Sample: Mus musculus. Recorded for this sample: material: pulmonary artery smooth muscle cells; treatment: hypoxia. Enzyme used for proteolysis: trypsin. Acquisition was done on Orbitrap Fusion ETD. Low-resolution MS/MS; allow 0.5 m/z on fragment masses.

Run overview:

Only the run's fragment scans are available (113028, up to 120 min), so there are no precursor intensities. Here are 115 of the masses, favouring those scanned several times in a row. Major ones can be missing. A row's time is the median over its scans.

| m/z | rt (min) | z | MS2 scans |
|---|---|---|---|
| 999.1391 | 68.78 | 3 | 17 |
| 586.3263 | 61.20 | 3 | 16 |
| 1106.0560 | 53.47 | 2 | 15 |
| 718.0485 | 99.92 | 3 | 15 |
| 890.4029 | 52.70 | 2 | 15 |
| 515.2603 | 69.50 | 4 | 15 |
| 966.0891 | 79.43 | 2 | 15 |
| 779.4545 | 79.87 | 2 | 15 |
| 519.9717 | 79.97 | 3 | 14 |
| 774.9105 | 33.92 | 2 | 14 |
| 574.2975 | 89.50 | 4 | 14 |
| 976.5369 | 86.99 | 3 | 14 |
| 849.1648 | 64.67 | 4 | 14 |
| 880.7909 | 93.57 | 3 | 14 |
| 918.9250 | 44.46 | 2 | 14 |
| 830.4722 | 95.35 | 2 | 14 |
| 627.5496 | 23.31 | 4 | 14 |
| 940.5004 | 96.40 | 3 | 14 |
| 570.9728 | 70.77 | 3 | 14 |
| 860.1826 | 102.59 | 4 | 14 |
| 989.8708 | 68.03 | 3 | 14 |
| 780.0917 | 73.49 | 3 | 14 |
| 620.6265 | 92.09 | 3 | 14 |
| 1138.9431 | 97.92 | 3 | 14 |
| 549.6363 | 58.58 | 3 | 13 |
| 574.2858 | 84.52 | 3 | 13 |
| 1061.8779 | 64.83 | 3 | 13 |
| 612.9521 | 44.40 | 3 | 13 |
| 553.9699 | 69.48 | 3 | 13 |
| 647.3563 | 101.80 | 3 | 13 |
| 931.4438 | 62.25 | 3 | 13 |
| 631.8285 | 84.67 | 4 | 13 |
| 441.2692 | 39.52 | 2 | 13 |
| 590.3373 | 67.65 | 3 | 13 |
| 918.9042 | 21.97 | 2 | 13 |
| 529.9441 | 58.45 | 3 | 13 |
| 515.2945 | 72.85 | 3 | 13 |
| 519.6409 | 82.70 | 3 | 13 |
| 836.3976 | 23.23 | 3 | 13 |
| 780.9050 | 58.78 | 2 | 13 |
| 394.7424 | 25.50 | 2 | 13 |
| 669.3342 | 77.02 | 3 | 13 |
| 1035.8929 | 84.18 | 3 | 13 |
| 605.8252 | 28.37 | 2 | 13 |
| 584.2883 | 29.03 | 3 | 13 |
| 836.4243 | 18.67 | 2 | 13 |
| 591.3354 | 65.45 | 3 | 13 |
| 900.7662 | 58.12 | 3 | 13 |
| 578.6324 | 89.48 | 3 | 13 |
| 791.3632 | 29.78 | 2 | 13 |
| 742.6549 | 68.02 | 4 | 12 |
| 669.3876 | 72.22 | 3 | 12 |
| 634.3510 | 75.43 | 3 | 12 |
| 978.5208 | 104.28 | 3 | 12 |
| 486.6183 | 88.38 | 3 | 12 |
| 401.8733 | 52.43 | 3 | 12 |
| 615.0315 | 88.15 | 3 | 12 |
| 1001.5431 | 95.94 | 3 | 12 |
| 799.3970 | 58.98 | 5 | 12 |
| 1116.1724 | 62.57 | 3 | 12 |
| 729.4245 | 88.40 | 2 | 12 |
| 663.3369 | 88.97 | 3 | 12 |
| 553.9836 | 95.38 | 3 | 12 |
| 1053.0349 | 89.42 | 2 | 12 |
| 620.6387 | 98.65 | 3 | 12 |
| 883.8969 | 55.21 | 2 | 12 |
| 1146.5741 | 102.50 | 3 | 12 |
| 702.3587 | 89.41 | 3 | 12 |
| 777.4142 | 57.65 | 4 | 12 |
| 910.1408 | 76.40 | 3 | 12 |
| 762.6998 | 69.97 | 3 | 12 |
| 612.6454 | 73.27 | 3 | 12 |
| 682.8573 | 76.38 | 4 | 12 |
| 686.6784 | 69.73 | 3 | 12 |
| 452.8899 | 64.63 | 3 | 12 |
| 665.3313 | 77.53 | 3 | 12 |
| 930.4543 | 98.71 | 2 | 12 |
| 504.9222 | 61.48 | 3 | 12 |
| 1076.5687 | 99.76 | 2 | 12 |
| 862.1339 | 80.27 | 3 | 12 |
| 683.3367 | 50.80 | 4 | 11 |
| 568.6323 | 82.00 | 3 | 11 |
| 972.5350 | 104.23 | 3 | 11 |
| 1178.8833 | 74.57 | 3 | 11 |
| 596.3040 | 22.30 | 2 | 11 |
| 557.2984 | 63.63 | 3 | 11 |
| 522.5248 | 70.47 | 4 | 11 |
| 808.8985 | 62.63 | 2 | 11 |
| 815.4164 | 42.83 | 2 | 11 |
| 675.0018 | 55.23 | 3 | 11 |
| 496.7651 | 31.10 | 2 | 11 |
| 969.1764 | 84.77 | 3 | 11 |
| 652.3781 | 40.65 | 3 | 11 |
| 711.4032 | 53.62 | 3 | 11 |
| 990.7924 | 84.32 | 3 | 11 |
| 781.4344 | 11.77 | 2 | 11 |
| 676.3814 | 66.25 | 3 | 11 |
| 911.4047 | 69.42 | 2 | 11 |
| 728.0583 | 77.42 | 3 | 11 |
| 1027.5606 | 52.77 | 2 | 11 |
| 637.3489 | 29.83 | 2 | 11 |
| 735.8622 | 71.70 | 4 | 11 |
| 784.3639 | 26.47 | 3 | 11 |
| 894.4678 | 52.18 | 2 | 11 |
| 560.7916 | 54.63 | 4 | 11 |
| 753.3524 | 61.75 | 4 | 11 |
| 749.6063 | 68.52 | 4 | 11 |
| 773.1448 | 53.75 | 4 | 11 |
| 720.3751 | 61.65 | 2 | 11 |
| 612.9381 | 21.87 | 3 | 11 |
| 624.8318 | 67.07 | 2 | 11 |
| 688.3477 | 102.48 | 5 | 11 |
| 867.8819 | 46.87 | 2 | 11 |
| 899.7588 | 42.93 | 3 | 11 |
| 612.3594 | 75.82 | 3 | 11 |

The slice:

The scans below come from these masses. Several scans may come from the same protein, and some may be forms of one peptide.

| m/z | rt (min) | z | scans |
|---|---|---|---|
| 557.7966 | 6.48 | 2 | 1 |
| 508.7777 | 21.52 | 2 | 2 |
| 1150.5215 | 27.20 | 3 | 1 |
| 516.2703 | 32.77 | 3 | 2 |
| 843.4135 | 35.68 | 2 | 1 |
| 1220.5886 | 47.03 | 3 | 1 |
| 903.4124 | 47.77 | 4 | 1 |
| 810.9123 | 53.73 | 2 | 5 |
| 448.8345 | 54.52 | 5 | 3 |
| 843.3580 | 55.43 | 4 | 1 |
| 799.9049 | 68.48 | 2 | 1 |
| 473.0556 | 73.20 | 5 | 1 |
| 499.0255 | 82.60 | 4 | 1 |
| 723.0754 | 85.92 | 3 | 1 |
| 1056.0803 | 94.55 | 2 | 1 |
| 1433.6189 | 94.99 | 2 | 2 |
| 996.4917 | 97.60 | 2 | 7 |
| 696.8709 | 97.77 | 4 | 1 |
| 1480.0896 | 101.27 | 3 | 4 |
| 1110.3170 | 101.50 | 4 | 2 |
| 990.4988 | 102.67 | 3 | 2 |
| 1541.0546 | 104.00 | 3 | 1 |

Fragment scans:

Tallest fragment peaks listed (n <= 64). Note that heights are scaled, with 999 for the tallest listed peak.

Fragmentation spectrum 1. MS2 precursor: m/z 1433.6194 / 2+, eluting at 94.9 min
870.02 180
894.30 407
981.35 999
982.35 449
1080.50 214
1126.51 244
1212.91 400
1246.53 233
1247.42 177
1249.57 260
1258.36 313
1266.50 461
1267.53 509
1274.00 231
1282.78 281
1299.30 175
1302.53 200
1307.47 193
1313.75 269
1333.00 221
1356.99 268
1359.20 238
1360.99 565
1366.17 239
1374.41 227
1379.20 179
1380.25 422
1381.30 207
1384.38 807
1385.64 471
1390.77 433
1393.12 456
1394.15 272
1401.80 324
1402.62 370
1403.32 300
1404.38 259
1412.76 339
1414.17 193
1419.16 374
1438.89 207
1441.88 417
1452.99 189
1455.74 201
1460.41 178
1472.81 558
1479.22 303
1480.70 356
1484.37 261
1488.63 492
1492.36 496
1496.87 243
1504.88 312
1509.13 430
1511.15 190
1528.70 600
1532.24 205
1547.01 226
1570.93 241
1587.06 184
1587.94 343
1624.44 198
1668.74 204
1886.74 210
Marked peaks:
y7: 894.30
y8: 981.35
y8 M+1: 982.35
y9: 1080.50
y20++: 1246.53
y10-NH3: 1249.57
y10: 1266.50
y23++: 1384.38
y12: 1528.70
Putative IDs:
1. VGFAPSSWIDDYFDWVSPQSSC[Carbamidomethyl]C[Carbamidomethyl]R, 90%
From: NPC intracellular cholesterol transporter 1 (Npc1, O35604)

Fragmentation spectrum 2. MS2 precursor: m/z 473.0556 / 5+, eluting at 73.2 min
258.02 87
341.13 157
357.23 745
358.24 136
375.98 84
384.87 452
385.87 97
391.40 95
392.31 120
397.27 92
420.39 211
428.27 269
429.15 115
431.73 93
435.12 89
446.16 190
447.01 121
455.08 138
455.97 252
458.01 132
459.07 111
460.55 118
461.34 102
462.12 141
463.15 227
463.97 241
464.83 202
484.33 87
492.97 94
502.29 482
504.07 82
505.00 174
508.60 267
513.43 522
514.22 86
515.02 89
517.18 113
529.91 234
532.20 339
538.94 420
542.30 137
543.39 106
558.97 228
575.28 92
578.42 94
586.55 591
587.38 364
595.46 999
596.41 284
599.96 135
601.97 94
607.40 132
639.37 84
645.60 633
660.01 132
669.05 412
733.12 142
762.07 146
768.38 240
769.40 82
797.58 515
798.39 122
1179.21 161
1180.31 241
Marked peaks:
y3: 357.23
y3 M+1: 358.24
y7++: 384.87
y8++: 420.39
y4: 428.27
y9++: 513.43
b13+++: 532.20
b9++: 538.94
y5: 542.30
y10++ or b10-H2O++: 586.55
b10++: 595.46
b16+++: 645.60
b11-H2O++: 660.01
b11++: 669.05
b12++: 762.07
y7: 768.38
y7 M+1: 769.40
b13++: 797.58
Putative IDs:
1. ESKKEDLVFIFWAPENAPLK, 99%
From: Cofilin-1 (Cfl1, P18760)

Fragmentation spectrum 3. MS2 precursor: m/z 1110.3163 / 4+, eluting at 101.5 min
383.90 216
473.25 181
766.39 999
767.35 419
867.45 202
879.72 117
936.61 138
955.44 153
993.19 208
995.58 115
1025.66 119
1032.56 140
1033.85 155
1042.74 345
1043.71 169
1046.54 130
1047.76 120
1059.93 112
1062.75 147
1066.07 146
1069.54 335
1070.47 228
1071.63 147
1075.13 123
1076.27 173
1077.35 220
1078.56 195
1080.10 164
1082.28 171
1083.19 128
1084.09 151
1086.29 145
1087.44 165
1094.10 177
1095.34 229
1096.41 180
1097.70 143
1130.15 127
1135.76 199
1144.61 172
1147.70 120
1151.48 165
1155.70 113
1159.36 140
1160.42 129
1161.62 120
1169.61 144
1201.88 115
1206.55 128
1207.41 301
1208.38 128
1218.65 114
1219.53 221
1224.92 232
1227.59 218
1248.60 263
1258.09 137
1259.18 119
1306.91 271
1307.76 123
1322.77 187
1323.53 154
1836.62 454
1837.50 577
Marked peaks:
y7++: 383.90
y4: 473.25
y7: 766.39
y7 M+1: 767.35
y8: 867.45
b16++: 936.61
b8: 955.44
b17++: 993.19
b18++: 1042.74
b9: 1069.54
b9 M+1: 1070.47
b21++: 1207.41
y11: 1227.59
b22-NH3++ or b22-H2O++: 1248.60
b23++: 1306.91
b33++: 1836.62
Putative IDs:
1. THLYTLILNPDNSFEILVDQSVVNSGNLLNDMTPPVNPSR with an M+1 precursor, 85%
From: Calnexin (Canx, P35564)

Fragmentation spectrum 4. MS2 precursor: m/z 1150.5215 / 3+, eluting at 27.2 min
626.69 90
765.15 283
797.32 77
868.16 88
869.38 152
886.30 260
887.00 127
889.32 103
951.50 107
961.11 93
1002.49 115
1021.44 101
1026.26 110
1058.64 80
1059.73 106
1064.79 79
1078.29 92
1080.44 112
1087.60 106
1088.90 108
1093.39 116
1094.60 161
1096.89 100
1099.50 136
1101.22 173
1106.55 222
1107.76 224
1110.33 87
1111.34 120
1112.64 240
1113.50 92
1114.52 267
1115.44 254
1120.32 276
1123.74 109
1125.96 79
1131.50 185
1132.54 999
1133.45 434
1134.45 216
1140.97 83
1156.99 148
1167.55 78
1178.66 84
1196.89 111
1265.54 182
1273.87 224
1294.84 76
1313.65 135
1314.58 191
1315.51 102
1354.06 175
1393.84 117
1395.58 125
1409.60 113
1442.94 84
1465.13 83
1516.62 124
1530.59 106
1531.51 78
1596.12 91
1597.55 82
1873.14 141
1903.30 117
Marked peaks:
y21+++: 797.32
b8-NH3: 886.30
y15++: 887.00
y16++: 951.50
b18++: 961.11
a11: 1132.54
y23++: 1273.87
y11: 1313.65
y25++: 1395.58
Putative IDs:
1. QKSDAEEDGVTGSQDEEDSKPKAEEDEILNR with an M+1 precursor, 90%
From: Calnexin (Canx, P35564)

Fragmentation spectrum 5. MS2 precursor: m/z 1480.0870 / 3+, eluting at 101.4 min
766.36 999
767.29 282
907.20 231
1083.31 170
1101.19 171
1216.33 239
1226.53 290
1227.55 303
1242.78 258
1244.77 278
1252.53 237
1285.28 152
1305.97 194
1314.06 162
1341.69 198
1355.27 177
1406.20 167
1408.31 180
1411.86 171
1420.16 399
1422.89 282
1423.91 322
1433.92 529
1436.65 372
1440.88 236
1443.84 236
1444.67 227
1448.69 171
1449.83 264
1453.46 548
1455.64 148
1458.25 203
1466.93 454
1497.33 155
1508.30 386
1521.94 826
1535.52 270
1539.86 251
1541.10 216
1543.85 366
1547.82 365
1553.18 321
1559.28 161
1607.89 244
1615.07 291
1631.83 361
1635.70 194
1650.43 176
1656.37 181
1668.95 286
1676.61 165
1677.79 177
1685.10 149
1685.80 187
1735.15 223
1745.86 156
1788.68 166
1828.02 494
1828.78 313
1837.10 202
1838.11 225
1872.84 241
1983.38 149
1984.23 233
Marked peaks: none
Putative IDs: not identified

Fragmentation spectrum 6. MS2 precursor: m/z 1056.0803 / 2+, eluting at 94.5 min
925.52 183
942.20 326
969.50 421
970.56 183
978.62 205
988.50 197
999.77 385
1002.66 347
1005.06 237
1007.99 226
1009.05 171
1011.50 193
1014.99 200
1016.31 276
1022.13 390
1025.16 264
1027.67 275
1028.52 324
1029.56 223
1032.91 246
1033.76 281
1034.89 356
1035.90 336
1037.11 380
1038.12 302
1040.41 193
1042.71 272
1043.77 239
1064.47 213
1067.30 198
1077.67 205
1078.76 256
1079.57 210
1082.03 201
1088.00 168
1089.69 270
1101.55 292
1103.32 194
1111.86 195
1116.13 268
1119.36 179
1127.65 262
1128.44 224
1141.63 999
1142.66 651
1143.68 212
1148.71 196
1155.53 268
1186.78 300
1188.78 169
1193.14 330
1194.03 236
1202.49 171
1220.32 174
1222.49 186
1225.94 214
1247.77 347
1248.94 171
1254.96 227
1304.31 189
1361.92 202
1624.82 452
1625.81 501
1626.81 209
Marked peaks:
b11: 1101.55
y11: 1141.63
y11 M+1: 1142.66
y16: 1625.81
y16 M+1: 1626.81
Putative IDs:
1. VASLDSIGNLMVSPPVKAQGK, 60%
2. IGMAIPAMAIPPVIMNTLEK with an M+1 precursor, 5%
The fragments do not clearly separate these candidates.
From: Inactive protein-arginine deiminase type-6 (Padi6, Q8K3V4), if the peptide is right

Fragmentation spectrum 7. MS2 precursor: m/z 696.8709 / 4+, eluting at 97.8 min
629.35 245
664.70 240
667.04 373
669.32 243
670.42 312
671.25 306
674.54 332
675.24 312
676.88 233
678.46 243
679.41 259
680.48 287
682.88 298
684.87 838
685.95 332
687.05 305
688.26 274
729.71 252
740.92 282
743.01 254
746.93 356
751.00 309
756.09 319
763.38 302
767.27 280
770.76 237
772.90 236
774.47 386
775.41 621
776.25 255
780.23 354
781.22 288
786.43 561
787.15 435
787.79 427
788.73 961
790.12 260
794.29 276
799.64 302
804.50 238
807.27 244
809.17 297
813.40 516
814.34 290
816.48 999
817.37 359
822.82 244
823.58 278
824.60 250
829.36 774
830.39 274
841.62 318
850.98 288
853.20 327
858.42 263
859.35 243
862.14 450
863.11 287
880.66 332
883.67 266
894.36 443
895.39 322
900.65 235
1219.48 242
Marked peaks:
y6: 675.24
b14++ or y14++: 743.01
y7: 774.47
b15++: 799.64
y16++: 829.36
b17-H2O++: 883.67
y17++: 894.36
b23++: 1219.48
Putative IDs:
1. AGNFIGWLHMDGANLSVLLVEQALSK with an M+1 precursor, 75%
From: Staphylococcal nuclease domain-containing protein 1 (Snd1, Q78PY7), if the peptide is right

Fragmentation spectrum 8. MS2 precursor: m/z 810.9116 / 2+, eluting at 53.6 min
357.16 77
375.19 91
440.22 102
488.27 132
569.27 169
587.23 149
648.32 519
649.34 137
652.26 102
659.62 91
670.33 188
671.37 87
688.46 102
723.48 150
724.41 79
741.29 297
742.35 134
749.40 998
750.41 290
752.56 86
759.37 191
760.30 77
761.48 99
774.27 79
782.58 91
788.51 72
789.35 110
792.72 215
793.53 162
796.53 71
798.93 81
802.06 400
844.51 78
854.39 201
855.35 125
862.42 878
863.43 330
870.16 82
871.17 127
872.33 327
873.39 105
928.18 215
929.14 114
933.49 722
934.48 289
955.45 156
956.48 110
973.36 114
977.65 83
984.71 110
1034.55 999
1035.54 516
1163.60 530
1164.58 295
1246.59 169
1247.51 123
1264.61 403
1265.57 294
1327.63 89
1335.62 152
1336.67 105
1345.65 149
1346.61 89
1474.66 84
Marked peaks:
y3: 375.19
b5-H2O: 440.22
y4: 488.27
b6-H2O: 569.27
b6: 587.23
y5: 648.32
y5 M+1: 649.34
b7-H2O: 670.33
b7-H2O M+1: 671.37
b8-H2O: 741.29
b8-H2O M+1: 742.35
y6: 749.40
y6 M+1: 750.41
b8: 759.37
b8 M+1: 760.30
y14++: 761.48
precursor-H2O++: 802.06
b9-H2O: 854.39
b9-H2O M+1: 855.35
y7: 862.42
y7 M+1: 863.43
b9: 872.33
b9 M+1: 873.39
y8: 933.49
y8 M+1: 934.48
b10-H2O: 955.45
b10-H2O M+1: 956.48
b10: 973.36
y9: 1034.55
y9 M+1: 1035.54
y10: 1163.60
y10 M+1: 1164.58
b12: 1246.59
b12 M+1: 1247.51
y11: 1264.61
y11 M+1: 1265.57
b13-H2O: 1327.63
y12: 1335.62
y12 M+1: 1336.67
b13: 1345.65
b13 M+1: 1346.61
b14: 1474.66
Putative IDs:
1. VGEATETALTC[Carbamidomethyl]LVEK, 99%
From: Sarcoplasmic/endoplasmic reticulum calcium ATPase 2 (Atp2a2, O55143) (or a close relative)

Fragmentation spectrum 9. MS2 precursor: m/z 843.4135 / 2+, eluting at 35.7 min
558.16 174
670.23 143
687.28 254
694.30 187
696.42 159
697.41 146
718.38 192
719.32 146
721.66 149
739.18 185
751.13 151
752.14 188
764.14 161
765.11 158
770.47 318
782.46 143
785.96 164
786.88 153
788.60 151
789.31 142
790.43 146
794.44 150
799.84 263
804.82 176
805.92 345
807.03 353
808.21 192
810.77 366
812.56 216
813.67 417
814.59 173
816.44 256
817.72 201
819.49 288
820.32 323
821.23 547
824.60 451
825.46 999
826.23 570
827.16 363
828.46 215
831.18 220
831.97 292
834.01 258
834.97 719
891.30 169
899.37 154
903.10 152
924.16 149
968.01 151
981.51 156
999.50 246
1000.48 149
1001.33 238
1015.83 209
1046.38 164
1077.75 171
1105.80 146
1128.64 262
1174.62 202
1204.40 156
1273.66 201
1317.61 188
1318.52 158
Marked peaks:
b5: 558.16
b6-NH3: 670.23
b6: 687.28
y6-H2O: 694.30
y8-H2O: 981.51
y8: 999.50
y8 M+1: 1000.48
y9: 1128.64
b10: 1204.40
b11: 1317.61
b11 M+1: 1318.52
Putative IDs:
1. RNSAEETWMVIHGR, 99%
From: Cytochrome b5 type B (Cyb5b, Q9CQX2)

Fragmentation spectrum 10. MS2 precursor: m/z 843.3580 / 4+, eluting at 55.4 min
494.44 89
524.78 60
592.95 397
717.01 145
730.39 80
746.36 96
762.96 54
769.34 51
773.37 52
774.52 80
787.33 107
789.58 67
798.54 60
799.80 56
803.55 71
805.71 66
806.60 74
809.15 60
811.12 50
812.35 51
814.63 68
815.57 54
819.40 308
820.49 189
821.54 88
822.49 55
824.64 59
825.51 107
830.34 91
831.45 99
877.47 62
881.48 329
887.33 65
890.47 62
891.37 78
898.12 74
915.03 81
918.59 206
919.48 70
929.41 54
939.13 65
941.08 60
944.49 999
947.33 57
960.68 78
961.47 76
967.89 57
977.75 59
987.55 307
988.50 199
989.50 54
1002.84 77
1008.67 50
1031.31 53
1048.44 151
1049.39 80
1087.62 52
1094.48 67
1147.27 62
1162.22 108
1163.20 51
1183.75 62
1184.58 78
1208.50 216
Marked peaks:
y9++: 494.44
y13++: 717.01
b6: 746.36
y14++: 774.52
y7: 819.40
y7 M+1: 820.49
y8: 890.47
y16++: 918.59
b8-H2O: 929.41
b8: 947.33
y9: 987.55
y9 M+1: 988.50
b9: 1048.44
b9 M+1: 1049.39
y20++: 1162.22
Putative IDs:
1. VC[Carbamidomethyl]ELDESNTPMC[Carbamidomethyl]VC[Carbamidomethyl]QDPTSC[Carbamidomethyl]PAPIGEFEK, 90%
From: SPARC (Sparc, P07214)

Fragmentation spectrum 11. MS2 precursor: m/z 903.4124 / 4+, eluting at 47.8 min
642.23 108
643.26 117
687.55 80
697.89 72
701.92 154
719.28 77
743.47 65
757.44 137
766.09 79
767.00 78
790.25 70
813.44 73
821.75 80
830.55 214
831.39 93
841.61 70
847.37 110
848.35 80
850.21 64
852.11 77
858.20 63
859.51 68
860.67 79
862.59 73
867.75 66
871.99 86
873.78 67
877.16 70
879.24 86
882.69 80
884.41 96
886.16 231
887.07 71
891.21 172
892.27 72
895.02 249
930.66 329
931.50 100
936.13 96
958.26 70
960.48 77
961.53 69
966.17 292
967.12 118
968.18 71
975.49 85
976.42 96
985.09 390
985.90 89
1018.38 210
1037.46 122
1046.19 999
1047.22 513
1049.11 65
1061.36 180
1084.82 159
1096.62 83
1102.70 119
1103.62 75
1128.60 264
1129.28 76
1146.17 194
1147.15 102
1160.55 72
Marked peaks:
b6-NH3: 642.23
y7-H2O: 757.44
y15++: 830.55
y16++: 895.02
y17++: 930.66
y9: 960.48
y18++: 966.17
b17++: 976.42
y26+++: 985.09
y19++: 1046.19
y20++: 1102.70
y21++: 1146.17
Putative IDs:
1. [Gln->pyro-Glu]-QTM[Oxidation]AEVFEKEQSIC[Carbamidomethyl]AAEEQPTEDGQSDANKIK, 90%
From: Translocation protein SEC63 homolog (Sec63, Q8VHE0)

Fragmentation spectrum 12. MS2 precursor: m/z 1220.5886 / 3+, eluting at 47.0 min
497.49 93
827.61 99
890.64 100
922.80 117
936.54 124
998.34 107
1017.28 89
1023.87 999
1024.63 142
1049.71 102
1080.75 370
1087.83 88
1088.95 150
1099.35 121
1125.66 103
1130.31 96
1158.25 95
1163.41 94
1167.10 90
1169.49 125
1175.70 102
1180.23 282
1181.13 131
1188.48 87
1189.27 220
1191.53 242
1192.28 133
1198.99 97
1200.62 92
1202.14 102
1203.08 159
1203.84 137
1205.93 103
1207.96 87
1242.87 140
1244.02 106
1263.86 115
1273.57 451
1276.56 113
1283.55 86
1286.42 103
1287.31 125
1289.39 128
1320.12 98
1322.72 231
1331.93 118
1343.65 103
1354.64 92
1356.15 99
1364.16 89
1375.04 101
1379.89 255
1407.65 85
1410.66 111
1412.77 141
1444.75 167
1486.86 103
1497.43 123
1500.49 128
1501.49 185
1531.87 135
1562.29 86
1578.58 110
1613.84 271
Marked peaks: none
Putative IDs: unassigned

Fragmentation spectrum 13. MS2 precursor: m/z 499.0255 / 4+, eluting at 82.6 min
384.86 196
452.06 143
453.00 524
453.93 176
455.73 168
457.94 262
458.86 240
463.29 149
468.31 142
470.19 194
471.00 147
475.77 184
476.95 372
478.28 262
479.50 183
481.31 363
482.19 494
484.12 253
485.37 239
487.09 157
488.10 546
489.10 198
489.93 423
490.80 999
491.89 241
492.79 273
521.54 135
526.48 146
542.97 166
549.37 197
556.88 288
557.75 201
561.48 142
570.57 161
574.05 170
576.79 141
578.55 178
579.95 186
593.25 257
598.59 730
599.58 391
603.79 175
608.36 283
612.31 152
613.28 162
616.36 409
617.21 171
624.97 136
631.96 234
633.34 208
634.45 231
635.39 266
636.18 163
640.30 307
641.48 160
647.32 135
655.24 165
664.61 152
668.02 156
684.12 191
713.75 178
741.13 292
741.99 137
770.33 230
Marked peaks:
b5: 457.94
y4: 488.10
y4 M+1: 489.10
y5: 616.36
y5 M+1: 617.21
Putative IDs:
1. AIATTVTYPMQTVQSILR, 90%
From: Peroxisomal membrane protein PMP34 (Slc25a17, O70579)

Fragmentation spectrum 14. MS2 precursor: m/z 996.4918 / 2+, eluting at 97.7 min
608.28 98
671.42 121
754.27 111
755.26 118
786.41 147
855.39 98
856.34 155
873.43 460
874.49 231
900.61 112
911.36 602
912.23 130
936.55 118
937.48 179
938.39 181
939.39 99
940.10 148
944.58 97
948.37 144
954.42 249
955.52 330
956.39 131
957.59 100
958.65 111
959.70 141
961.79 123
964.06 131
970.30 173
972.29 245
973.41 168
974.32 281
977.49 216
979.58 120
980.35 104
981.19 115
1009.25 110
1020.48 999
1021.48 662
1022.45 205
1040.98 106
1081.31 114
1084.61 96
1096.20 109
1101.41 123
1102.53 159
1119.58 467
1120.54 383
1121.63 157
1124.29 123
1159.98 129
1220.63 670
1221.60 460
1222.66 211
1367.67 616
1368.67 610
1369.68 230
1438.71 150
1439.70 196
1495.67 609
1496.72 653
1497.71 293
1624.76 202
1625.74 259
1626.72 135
Marked peaks:
b7-NH3: 608.28
y5: 671.42
b8-H2O: 754.27
b8-NH3: 755.26
y6: 786.41
b9-H2O or y7-H2O: 855.39
b9-NH3 or y7-NH3: 856.34
y7 or b9: 873.43
y16++: 911.36
b10-H2O: 954.42
y8: 1020.48
y8 M+1: 1021.48
b11-NH3 or y9-NH3: 1102.53
y9: 1119.58
y9 M+1: 1120.54
y10: 1220.63
y10 M+1: 1221.60
y11: 1367.67
y11 M+1: 1368.67
y12: 1438.71
y13: 1495.67
y13 M+1: 1496.72
y14: 1624.76
Putative IDs:
1. NGPVEGAFTVFSDFLTYK, 99%
From: Cathepsin B (Ctsb, P10605)

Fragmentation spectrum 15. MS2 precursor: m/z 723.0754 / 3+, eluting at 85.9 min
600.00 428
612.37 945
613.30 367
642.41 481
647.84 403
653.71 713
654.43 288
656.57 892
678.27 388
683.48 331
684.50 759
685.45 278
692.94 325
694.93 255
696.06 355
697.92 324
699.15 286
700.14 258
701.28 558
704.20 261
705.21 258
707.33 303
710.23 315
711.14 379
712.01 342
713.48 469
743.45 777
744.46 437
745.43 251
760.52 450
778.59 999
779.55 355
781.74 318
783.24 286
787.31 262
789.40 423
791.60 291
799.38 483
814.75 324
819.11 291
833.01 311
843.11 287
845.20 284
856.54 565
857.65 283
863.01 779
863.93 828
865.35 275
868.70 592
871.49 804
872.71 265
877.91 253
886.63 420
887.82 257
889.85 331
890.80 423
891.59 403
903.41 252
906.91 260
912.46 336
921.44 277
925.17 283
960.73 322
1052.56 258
Marked peaks: none
Putative IDs: no confident match

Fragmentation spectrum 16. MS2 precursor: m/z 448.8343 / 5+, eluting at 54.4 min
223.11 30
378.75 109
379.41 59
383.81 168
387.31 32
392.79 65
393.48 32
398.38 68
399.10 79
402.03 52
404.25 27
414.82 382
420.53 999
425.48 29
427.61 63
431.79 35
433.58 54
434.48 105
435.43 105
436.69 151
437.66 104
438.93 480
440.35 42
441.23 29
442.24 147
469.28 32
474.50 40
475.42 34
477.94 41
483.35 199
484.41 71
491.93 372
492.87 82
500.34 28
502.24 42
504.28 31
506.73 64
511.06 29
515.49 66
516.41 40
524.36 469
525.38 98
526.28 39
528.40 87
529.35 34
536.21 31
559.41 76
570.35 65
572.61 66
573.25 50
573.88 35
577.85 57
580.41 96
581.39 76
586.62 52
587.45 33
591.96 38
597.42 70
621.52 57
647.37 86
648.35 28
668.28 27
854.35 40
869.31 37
Marked peaks:
y6++: 378.75
y10+++: 420.53
b8++: 491.93
y8++: 524.36
Putative IDs:
1. WKPPMIDNPNYQGIWKPR, 75%
From: Calnexin (Canx, P35564), if the peptide is right

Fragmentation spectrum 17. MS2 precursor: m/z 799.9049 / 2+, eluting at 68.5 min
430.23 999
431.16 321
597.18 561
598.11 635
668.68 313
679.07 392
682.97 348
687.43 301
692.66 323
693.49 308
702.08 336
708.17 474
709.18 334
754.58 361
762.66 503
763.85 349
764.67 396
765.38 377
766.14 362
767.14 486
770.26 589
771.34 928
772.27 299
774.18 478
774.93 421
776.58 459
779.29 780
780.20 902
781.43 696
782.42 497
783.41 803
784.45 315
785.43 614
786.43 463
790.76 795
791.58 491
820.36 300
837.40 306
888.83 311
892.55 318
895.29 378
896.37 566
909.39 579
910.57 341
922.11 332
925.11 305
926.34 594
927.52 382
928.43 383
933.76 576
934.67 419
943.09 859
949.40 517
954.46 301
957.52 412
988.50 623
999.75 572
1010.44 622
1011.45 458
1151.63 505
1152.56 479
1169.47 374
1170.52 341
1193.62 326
Marked peaks:
y3: 430.23
y3 M+1: 431.16
y6: 779.29
precursor-H2O++: 790.76
b7: 820.36
y7: 892.55
b10: 1169.47
b10 M+1: 1170.52
Putative IDs:
1. ALC[Carbamidomethyl]SFQIYSVPWK, 40%
From: Cystatin-C (Cst3, P21460), if the peptide is right

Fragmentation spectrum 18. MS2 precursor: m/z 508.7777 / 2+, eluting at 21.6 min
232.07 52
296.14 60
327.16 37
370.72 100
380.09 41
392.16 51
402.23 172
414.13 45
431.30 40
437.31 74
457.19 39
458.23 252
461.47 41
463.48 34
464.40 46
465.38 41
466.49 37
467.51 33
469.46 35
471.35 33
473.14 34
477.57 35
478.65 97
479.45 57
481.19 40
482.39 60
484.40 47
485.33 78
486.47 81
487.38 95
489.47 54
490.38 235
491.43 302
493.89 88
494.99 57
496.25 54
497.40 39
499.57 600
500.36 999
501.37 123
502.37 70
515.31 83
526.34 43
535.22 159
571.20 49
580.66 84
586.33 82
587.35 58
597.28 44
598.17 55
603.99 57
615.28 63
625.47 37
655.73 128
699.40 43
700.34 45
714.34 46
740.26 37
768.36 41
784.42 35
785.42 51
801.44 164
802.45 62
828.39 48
Marked peaks:
y2: 232.07
y3-H2O: 327.16
y4: 402.23
b4-NH3: 414.13
b4: 431.30
y9++: 458.23
precursor-H2O++: 499.57
y5: 515.31
y6: 586.33
b6-H2O: 597.28
b6: 615.28
y7: 714.34
b8-NH3: 768.36
y8-NH3: 784.42
b8: 785.42
y8: 801.44
y8 M+1: 802.45
Putative IDs:
1. TNSQALGLGR, 99%
From: Tissue-type plasminogen activator (Plat, P11214)

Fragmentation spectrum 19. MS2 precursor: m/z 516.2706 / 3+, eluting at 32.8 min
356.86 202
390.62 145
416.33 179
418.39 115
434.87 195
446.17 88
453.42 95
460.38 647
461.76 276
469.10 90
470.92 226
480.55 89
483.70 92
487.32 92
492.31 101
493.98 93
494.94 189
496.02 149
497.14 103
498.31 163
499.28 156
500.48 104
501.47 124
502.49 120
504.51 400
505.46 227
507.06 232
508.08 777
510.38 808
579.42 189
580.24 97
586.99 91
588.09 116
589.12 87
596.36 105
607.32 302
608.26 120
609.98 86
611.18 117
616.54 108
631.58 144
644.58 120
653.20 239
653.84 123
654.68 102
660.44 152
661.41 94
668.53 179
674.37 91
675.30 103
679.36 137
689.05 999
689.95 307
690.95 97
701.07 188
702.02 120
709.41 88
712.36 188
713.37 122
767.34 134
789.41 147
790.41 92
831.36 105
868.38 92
Marked peaks:
y7++: 434.87
b4: 469.10
b8++: 470.92
y4: 510.38
y5: 607.32
y5 M+1: 608.26
b6: 679.36
b12++ or y12-H2O++: 701.07
y6: 767.34
y7: 868.38
Putative IDs:
1. KNEPPLTC[Carbamidomethyl]PYSLK, 99%
From: Translocation protein SEC63 homolog (Sec63, Q8VHE0)

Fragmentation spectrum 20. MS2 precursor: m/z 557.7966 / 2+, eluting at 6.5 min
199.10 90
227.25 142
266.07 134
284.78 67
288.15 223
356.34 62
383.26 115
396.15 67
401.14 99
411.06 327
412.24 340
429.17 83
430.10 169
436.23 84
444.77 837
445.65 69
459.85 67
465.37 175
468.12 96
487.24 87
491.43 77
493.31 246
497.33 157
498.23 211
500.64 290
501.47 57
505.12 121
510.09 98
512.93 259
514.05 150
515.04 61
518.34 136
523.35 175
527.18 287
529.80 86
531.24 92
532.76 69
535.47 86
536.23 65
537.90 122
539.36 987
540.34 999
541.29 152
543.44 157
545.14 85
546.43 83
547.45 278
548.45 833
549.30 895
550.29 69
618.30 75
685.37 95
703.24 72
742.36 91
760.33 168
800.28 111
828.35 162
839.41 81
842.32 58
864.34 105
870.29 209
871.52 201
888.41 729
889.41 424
Marked peaks:
a2: 199.10
b2: 227.25
b3: 356.34
y4-H2O: 412.24
y4: 430.10
y8++: 444.77
b5-H2O: 539.36
precursor-H2O++: 548.45
b6: 685.37
y7-NH3: 742.36
b8: 839.41
y8: 888.41
y8 M+1: 889.41
Putative IDs:
1. ILENSQPGTR, 98%
From: Protocadherin beta 5 (Pcdhb5, Q91XZ5)

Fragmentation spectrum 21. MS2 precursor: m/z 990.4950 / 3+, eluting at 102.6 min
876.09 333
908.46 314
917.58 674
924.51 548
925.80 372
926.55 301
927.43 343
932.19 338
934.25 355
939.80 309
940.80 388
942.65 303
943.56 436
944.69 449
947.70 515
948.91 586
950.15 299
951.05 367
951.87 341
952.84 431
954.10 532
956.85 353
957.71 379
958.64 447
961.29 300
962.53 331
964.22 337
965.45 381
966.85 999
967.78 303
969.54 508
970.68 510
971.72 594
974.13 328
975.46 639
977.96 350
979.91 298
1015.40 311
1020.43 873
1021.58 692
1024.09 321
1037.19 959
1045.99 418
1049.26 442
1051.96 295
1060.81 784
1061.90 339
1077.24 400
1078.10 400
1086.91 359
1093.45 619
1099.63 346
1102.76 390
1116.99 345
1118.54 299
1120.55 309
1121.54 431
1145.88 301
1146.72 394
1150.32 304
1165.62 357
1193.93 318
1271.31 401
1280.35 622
Marked peaks:
b18++: 975.46
y8: 1020.43
y8 M+1: 1021.58
b19++: 1049.26
y19-H2O++ or y19-NH3++: 1051.96
y19++: 1060.81
b21++: 1150.32
b23++: 1280.35
Putative IDs:
1. EIMAEIYKNGPVEGAFTVFSDFLTYK, 90%
From: Cathepsin B (Ctsb, P10605)

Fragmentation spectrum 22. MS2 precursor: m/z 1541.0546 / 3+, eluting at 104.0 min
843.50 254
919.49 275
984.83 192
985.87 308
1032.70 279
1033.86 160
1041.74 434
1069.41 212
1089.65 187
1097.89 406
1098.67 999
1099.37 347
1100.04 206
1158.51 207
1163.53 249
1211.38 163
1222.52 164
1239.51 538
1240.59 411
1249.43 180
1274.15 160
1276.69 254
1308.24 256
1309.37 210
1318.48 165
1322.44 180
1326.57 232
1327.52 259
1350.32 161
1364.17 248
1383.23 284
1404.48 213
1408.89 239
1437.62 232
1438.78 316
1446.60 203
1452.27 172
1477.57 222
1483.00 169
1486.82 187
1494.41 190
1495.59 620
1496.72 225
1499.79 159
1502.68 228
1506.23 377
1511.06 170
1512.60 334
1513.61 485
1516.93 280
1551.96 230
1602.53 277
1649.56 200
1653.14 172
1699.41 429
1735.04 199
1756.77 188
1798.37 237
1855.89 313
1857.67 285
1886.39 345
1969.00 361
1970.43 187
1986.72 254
Marked peaks:
y7: 919.49
b19++: 1041.74
b10: 1069.41
b20++: 1097.89
b21++: 1163.53
b12: 1239.51
b12 M+1: 1240.59
y10: 1249.43
b24++: 1318.48
b13: 1326.57
y12: 1437.62
b14: 1512.60
b16: 1756.77
b17: 1855.89
b18: 1969.00
Putative IDs:
1. SSC[Carbamidomethyl]SLSAC[Carbamidomethyl]TDGISWPFVLLIMPLVVWVYSTDTNFSDMFWS with an M+2 precursor, 90%
From: Sarcoplasmic/endoplasmic reticulum calcium ATPase 2 (Atp2a2, O55143)

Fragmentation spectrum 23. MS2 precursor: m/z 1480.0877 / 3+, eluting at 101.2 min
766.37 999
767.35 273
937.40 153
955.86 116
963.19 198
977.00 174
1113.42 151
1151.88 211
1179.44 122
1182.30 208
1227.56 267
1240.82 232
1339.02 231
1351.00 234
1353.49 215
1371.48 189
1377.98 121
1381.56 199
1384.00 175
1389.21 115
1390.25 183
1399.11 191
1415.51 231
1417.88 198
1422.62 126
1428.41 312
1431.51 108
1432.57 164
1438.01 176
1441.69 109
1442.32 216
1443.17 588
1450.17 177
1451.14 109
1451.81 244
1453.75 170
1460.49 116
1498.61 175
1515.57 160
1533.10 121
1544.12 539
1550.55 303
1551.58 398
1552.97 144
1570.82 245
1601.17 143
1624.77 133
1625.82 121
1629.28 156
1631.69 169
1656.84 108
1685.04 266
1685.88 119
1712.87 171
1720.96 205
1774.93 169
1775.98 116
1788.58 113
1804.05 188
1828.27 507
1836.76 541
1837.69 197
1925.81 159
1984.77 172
Marked peaks:
y7: 766.37
y7 M+1: 767.35
y18++: 963.19
y10: 1113.42
y11: 1227.56
y13: 1453.75
y15: 1624.77
y15 M+1: 1625.82
y31++: 1685.04
b33++: 1836.76
Putative IDs:
1. THLYTLILNPDNSFEILVDQSVVNSGNLLNDMTPPVNPSR with an M+1 precursor, 30%
2. THLYTLILNPDNSFEILVDQSVVNSGN[Deamidated]LLNDMTPPVNPSR, 20%
From: Calnexin (Canx, P35564), if the peptide is right

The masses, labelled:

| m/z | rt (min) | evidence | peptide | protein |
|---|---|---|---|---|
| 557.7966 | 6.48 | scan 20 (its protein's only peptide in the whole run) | ILENSQPGTR | Pcdhb5 (rests on one peptide) |
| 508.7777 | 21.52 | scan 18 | TNSQALGLGR | Plat |
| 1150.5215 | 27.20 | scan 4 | QKSDAEEDGVTGSQDEEDSKPKAEEDEILNR with an M+1 precursor | Canx |
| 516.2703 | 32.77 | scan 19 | KNEPPLTC[Carbamidomethyl]PYSLK | Sec63 |
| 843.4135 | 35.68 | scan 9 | RNSAEETWMVIHGR | Cyb5b |
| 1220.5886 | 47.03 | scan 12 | unassigned | - |
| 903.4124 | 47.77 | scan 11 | [Gln->pyro-Glu]-QTM[Oxidation]AEVFEKEQSIC[Carbamidomethyl]AAEEQPTEDGQSDANKIK | Sec63 |
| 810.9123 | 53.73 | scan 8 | VGEATETALTC[Carbamidomethyl]LVEK | Atp2a2 (or a close relative) |
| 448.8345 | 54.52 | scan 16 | WKPPMIDNPNYQGIWKPR (uncertain) | Canx, if the peptide is right |
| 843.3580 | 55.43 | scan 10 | VC[Carbamidomethyl]ELDESNTPMC[Carbamidomethyl]VC[Carbamidomethyl]QDPTSC[Carbamidomethyl]PAPIGEFEK | Sparc |
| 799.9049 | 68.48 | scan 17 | ALC[Carbamidomethyl]SFQIYSVPWK (only a guess) | Cst3, if the peptide is right |
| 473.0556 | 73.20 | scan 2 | ESKKEDLVFIFWAPENAPLK | Cfl1 |
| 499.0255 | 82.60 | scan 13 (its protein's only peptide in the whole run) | AIATTVTYPMQTVQSILR | Slc25a17 (rests on one peptide) |
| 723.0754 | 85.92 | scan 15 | unassigned | - |
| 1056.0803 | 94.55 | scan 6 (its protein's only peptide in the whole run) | VASLDSIGNLMVSPPVKAQGK (uncertain) | Padi6, if the peptide is right (rests on one peptide) |
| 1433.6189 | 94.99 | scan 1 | VGFAPSSWIDDYFDWVSPQSSC[Carbamidomethyl]C[Carbamidomethyl]R | Npc1 |
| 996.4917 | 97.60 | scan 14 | NGPVEGAFTVFSDFLTYK | Ctsb |
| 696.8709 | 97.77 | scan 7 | AGNFIGWLHMDGANLSVLLVEQALSK with an M+1 precursor (uncertain) | Snd1, if the peptide is right |
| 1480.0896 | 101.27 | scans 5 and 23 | THLYTLILNPDNSFEILVDQSVVNSGNLLNDMTPPVNPSR with an M+1 precursor (only a guess) | Canx, if the peptide is right |
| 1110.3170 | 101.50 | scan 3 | THLYTLILNPDNSFEILVDQSVVNSGNLLNDMTPPVNPSR with an M+1 precursor | Canx |
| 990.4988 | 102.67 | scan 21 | EIMAEIYKNGPVEGAFTVFSDFLTYK | Ctsb |
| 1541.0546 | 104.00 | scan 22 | SSC[Carbamidomethyl]SLSAC[Carbamidomethyl]TDGISWPFVLLIMPLVVWVYSTDTNFSDMFWS with an M+2 precursor | Atp2a2 |

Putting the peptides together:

- Scans 3 and 4: 2 peptides of Calnexin (Canx, P35564). These scans cover residues 236-275 and 551-581 of its 591 residues. Scans 16 and 23 may belong here too.
- Scans 8 and 22: 2 peptides of Sarcoplasmic/endoplasmic reticulum calcium ATPase 2 (Atp2a2, O55143). These scans cover residues 437-451 and 1005-1044 of its 1044 residues. 1 of the peptides could also come from a close relative.
- Scans 11 and 19: 2 peptides of Translocation protein SEC63 homolog (Sec63, Q8VHE0). These scans cover residues 288-300 and 477-508 of its 760 residues.
- Scans 14 and 21: 2 peptides of Cathepsin B (Ctsb, P10605). These scans cover residues 238-263 of its 339 residues.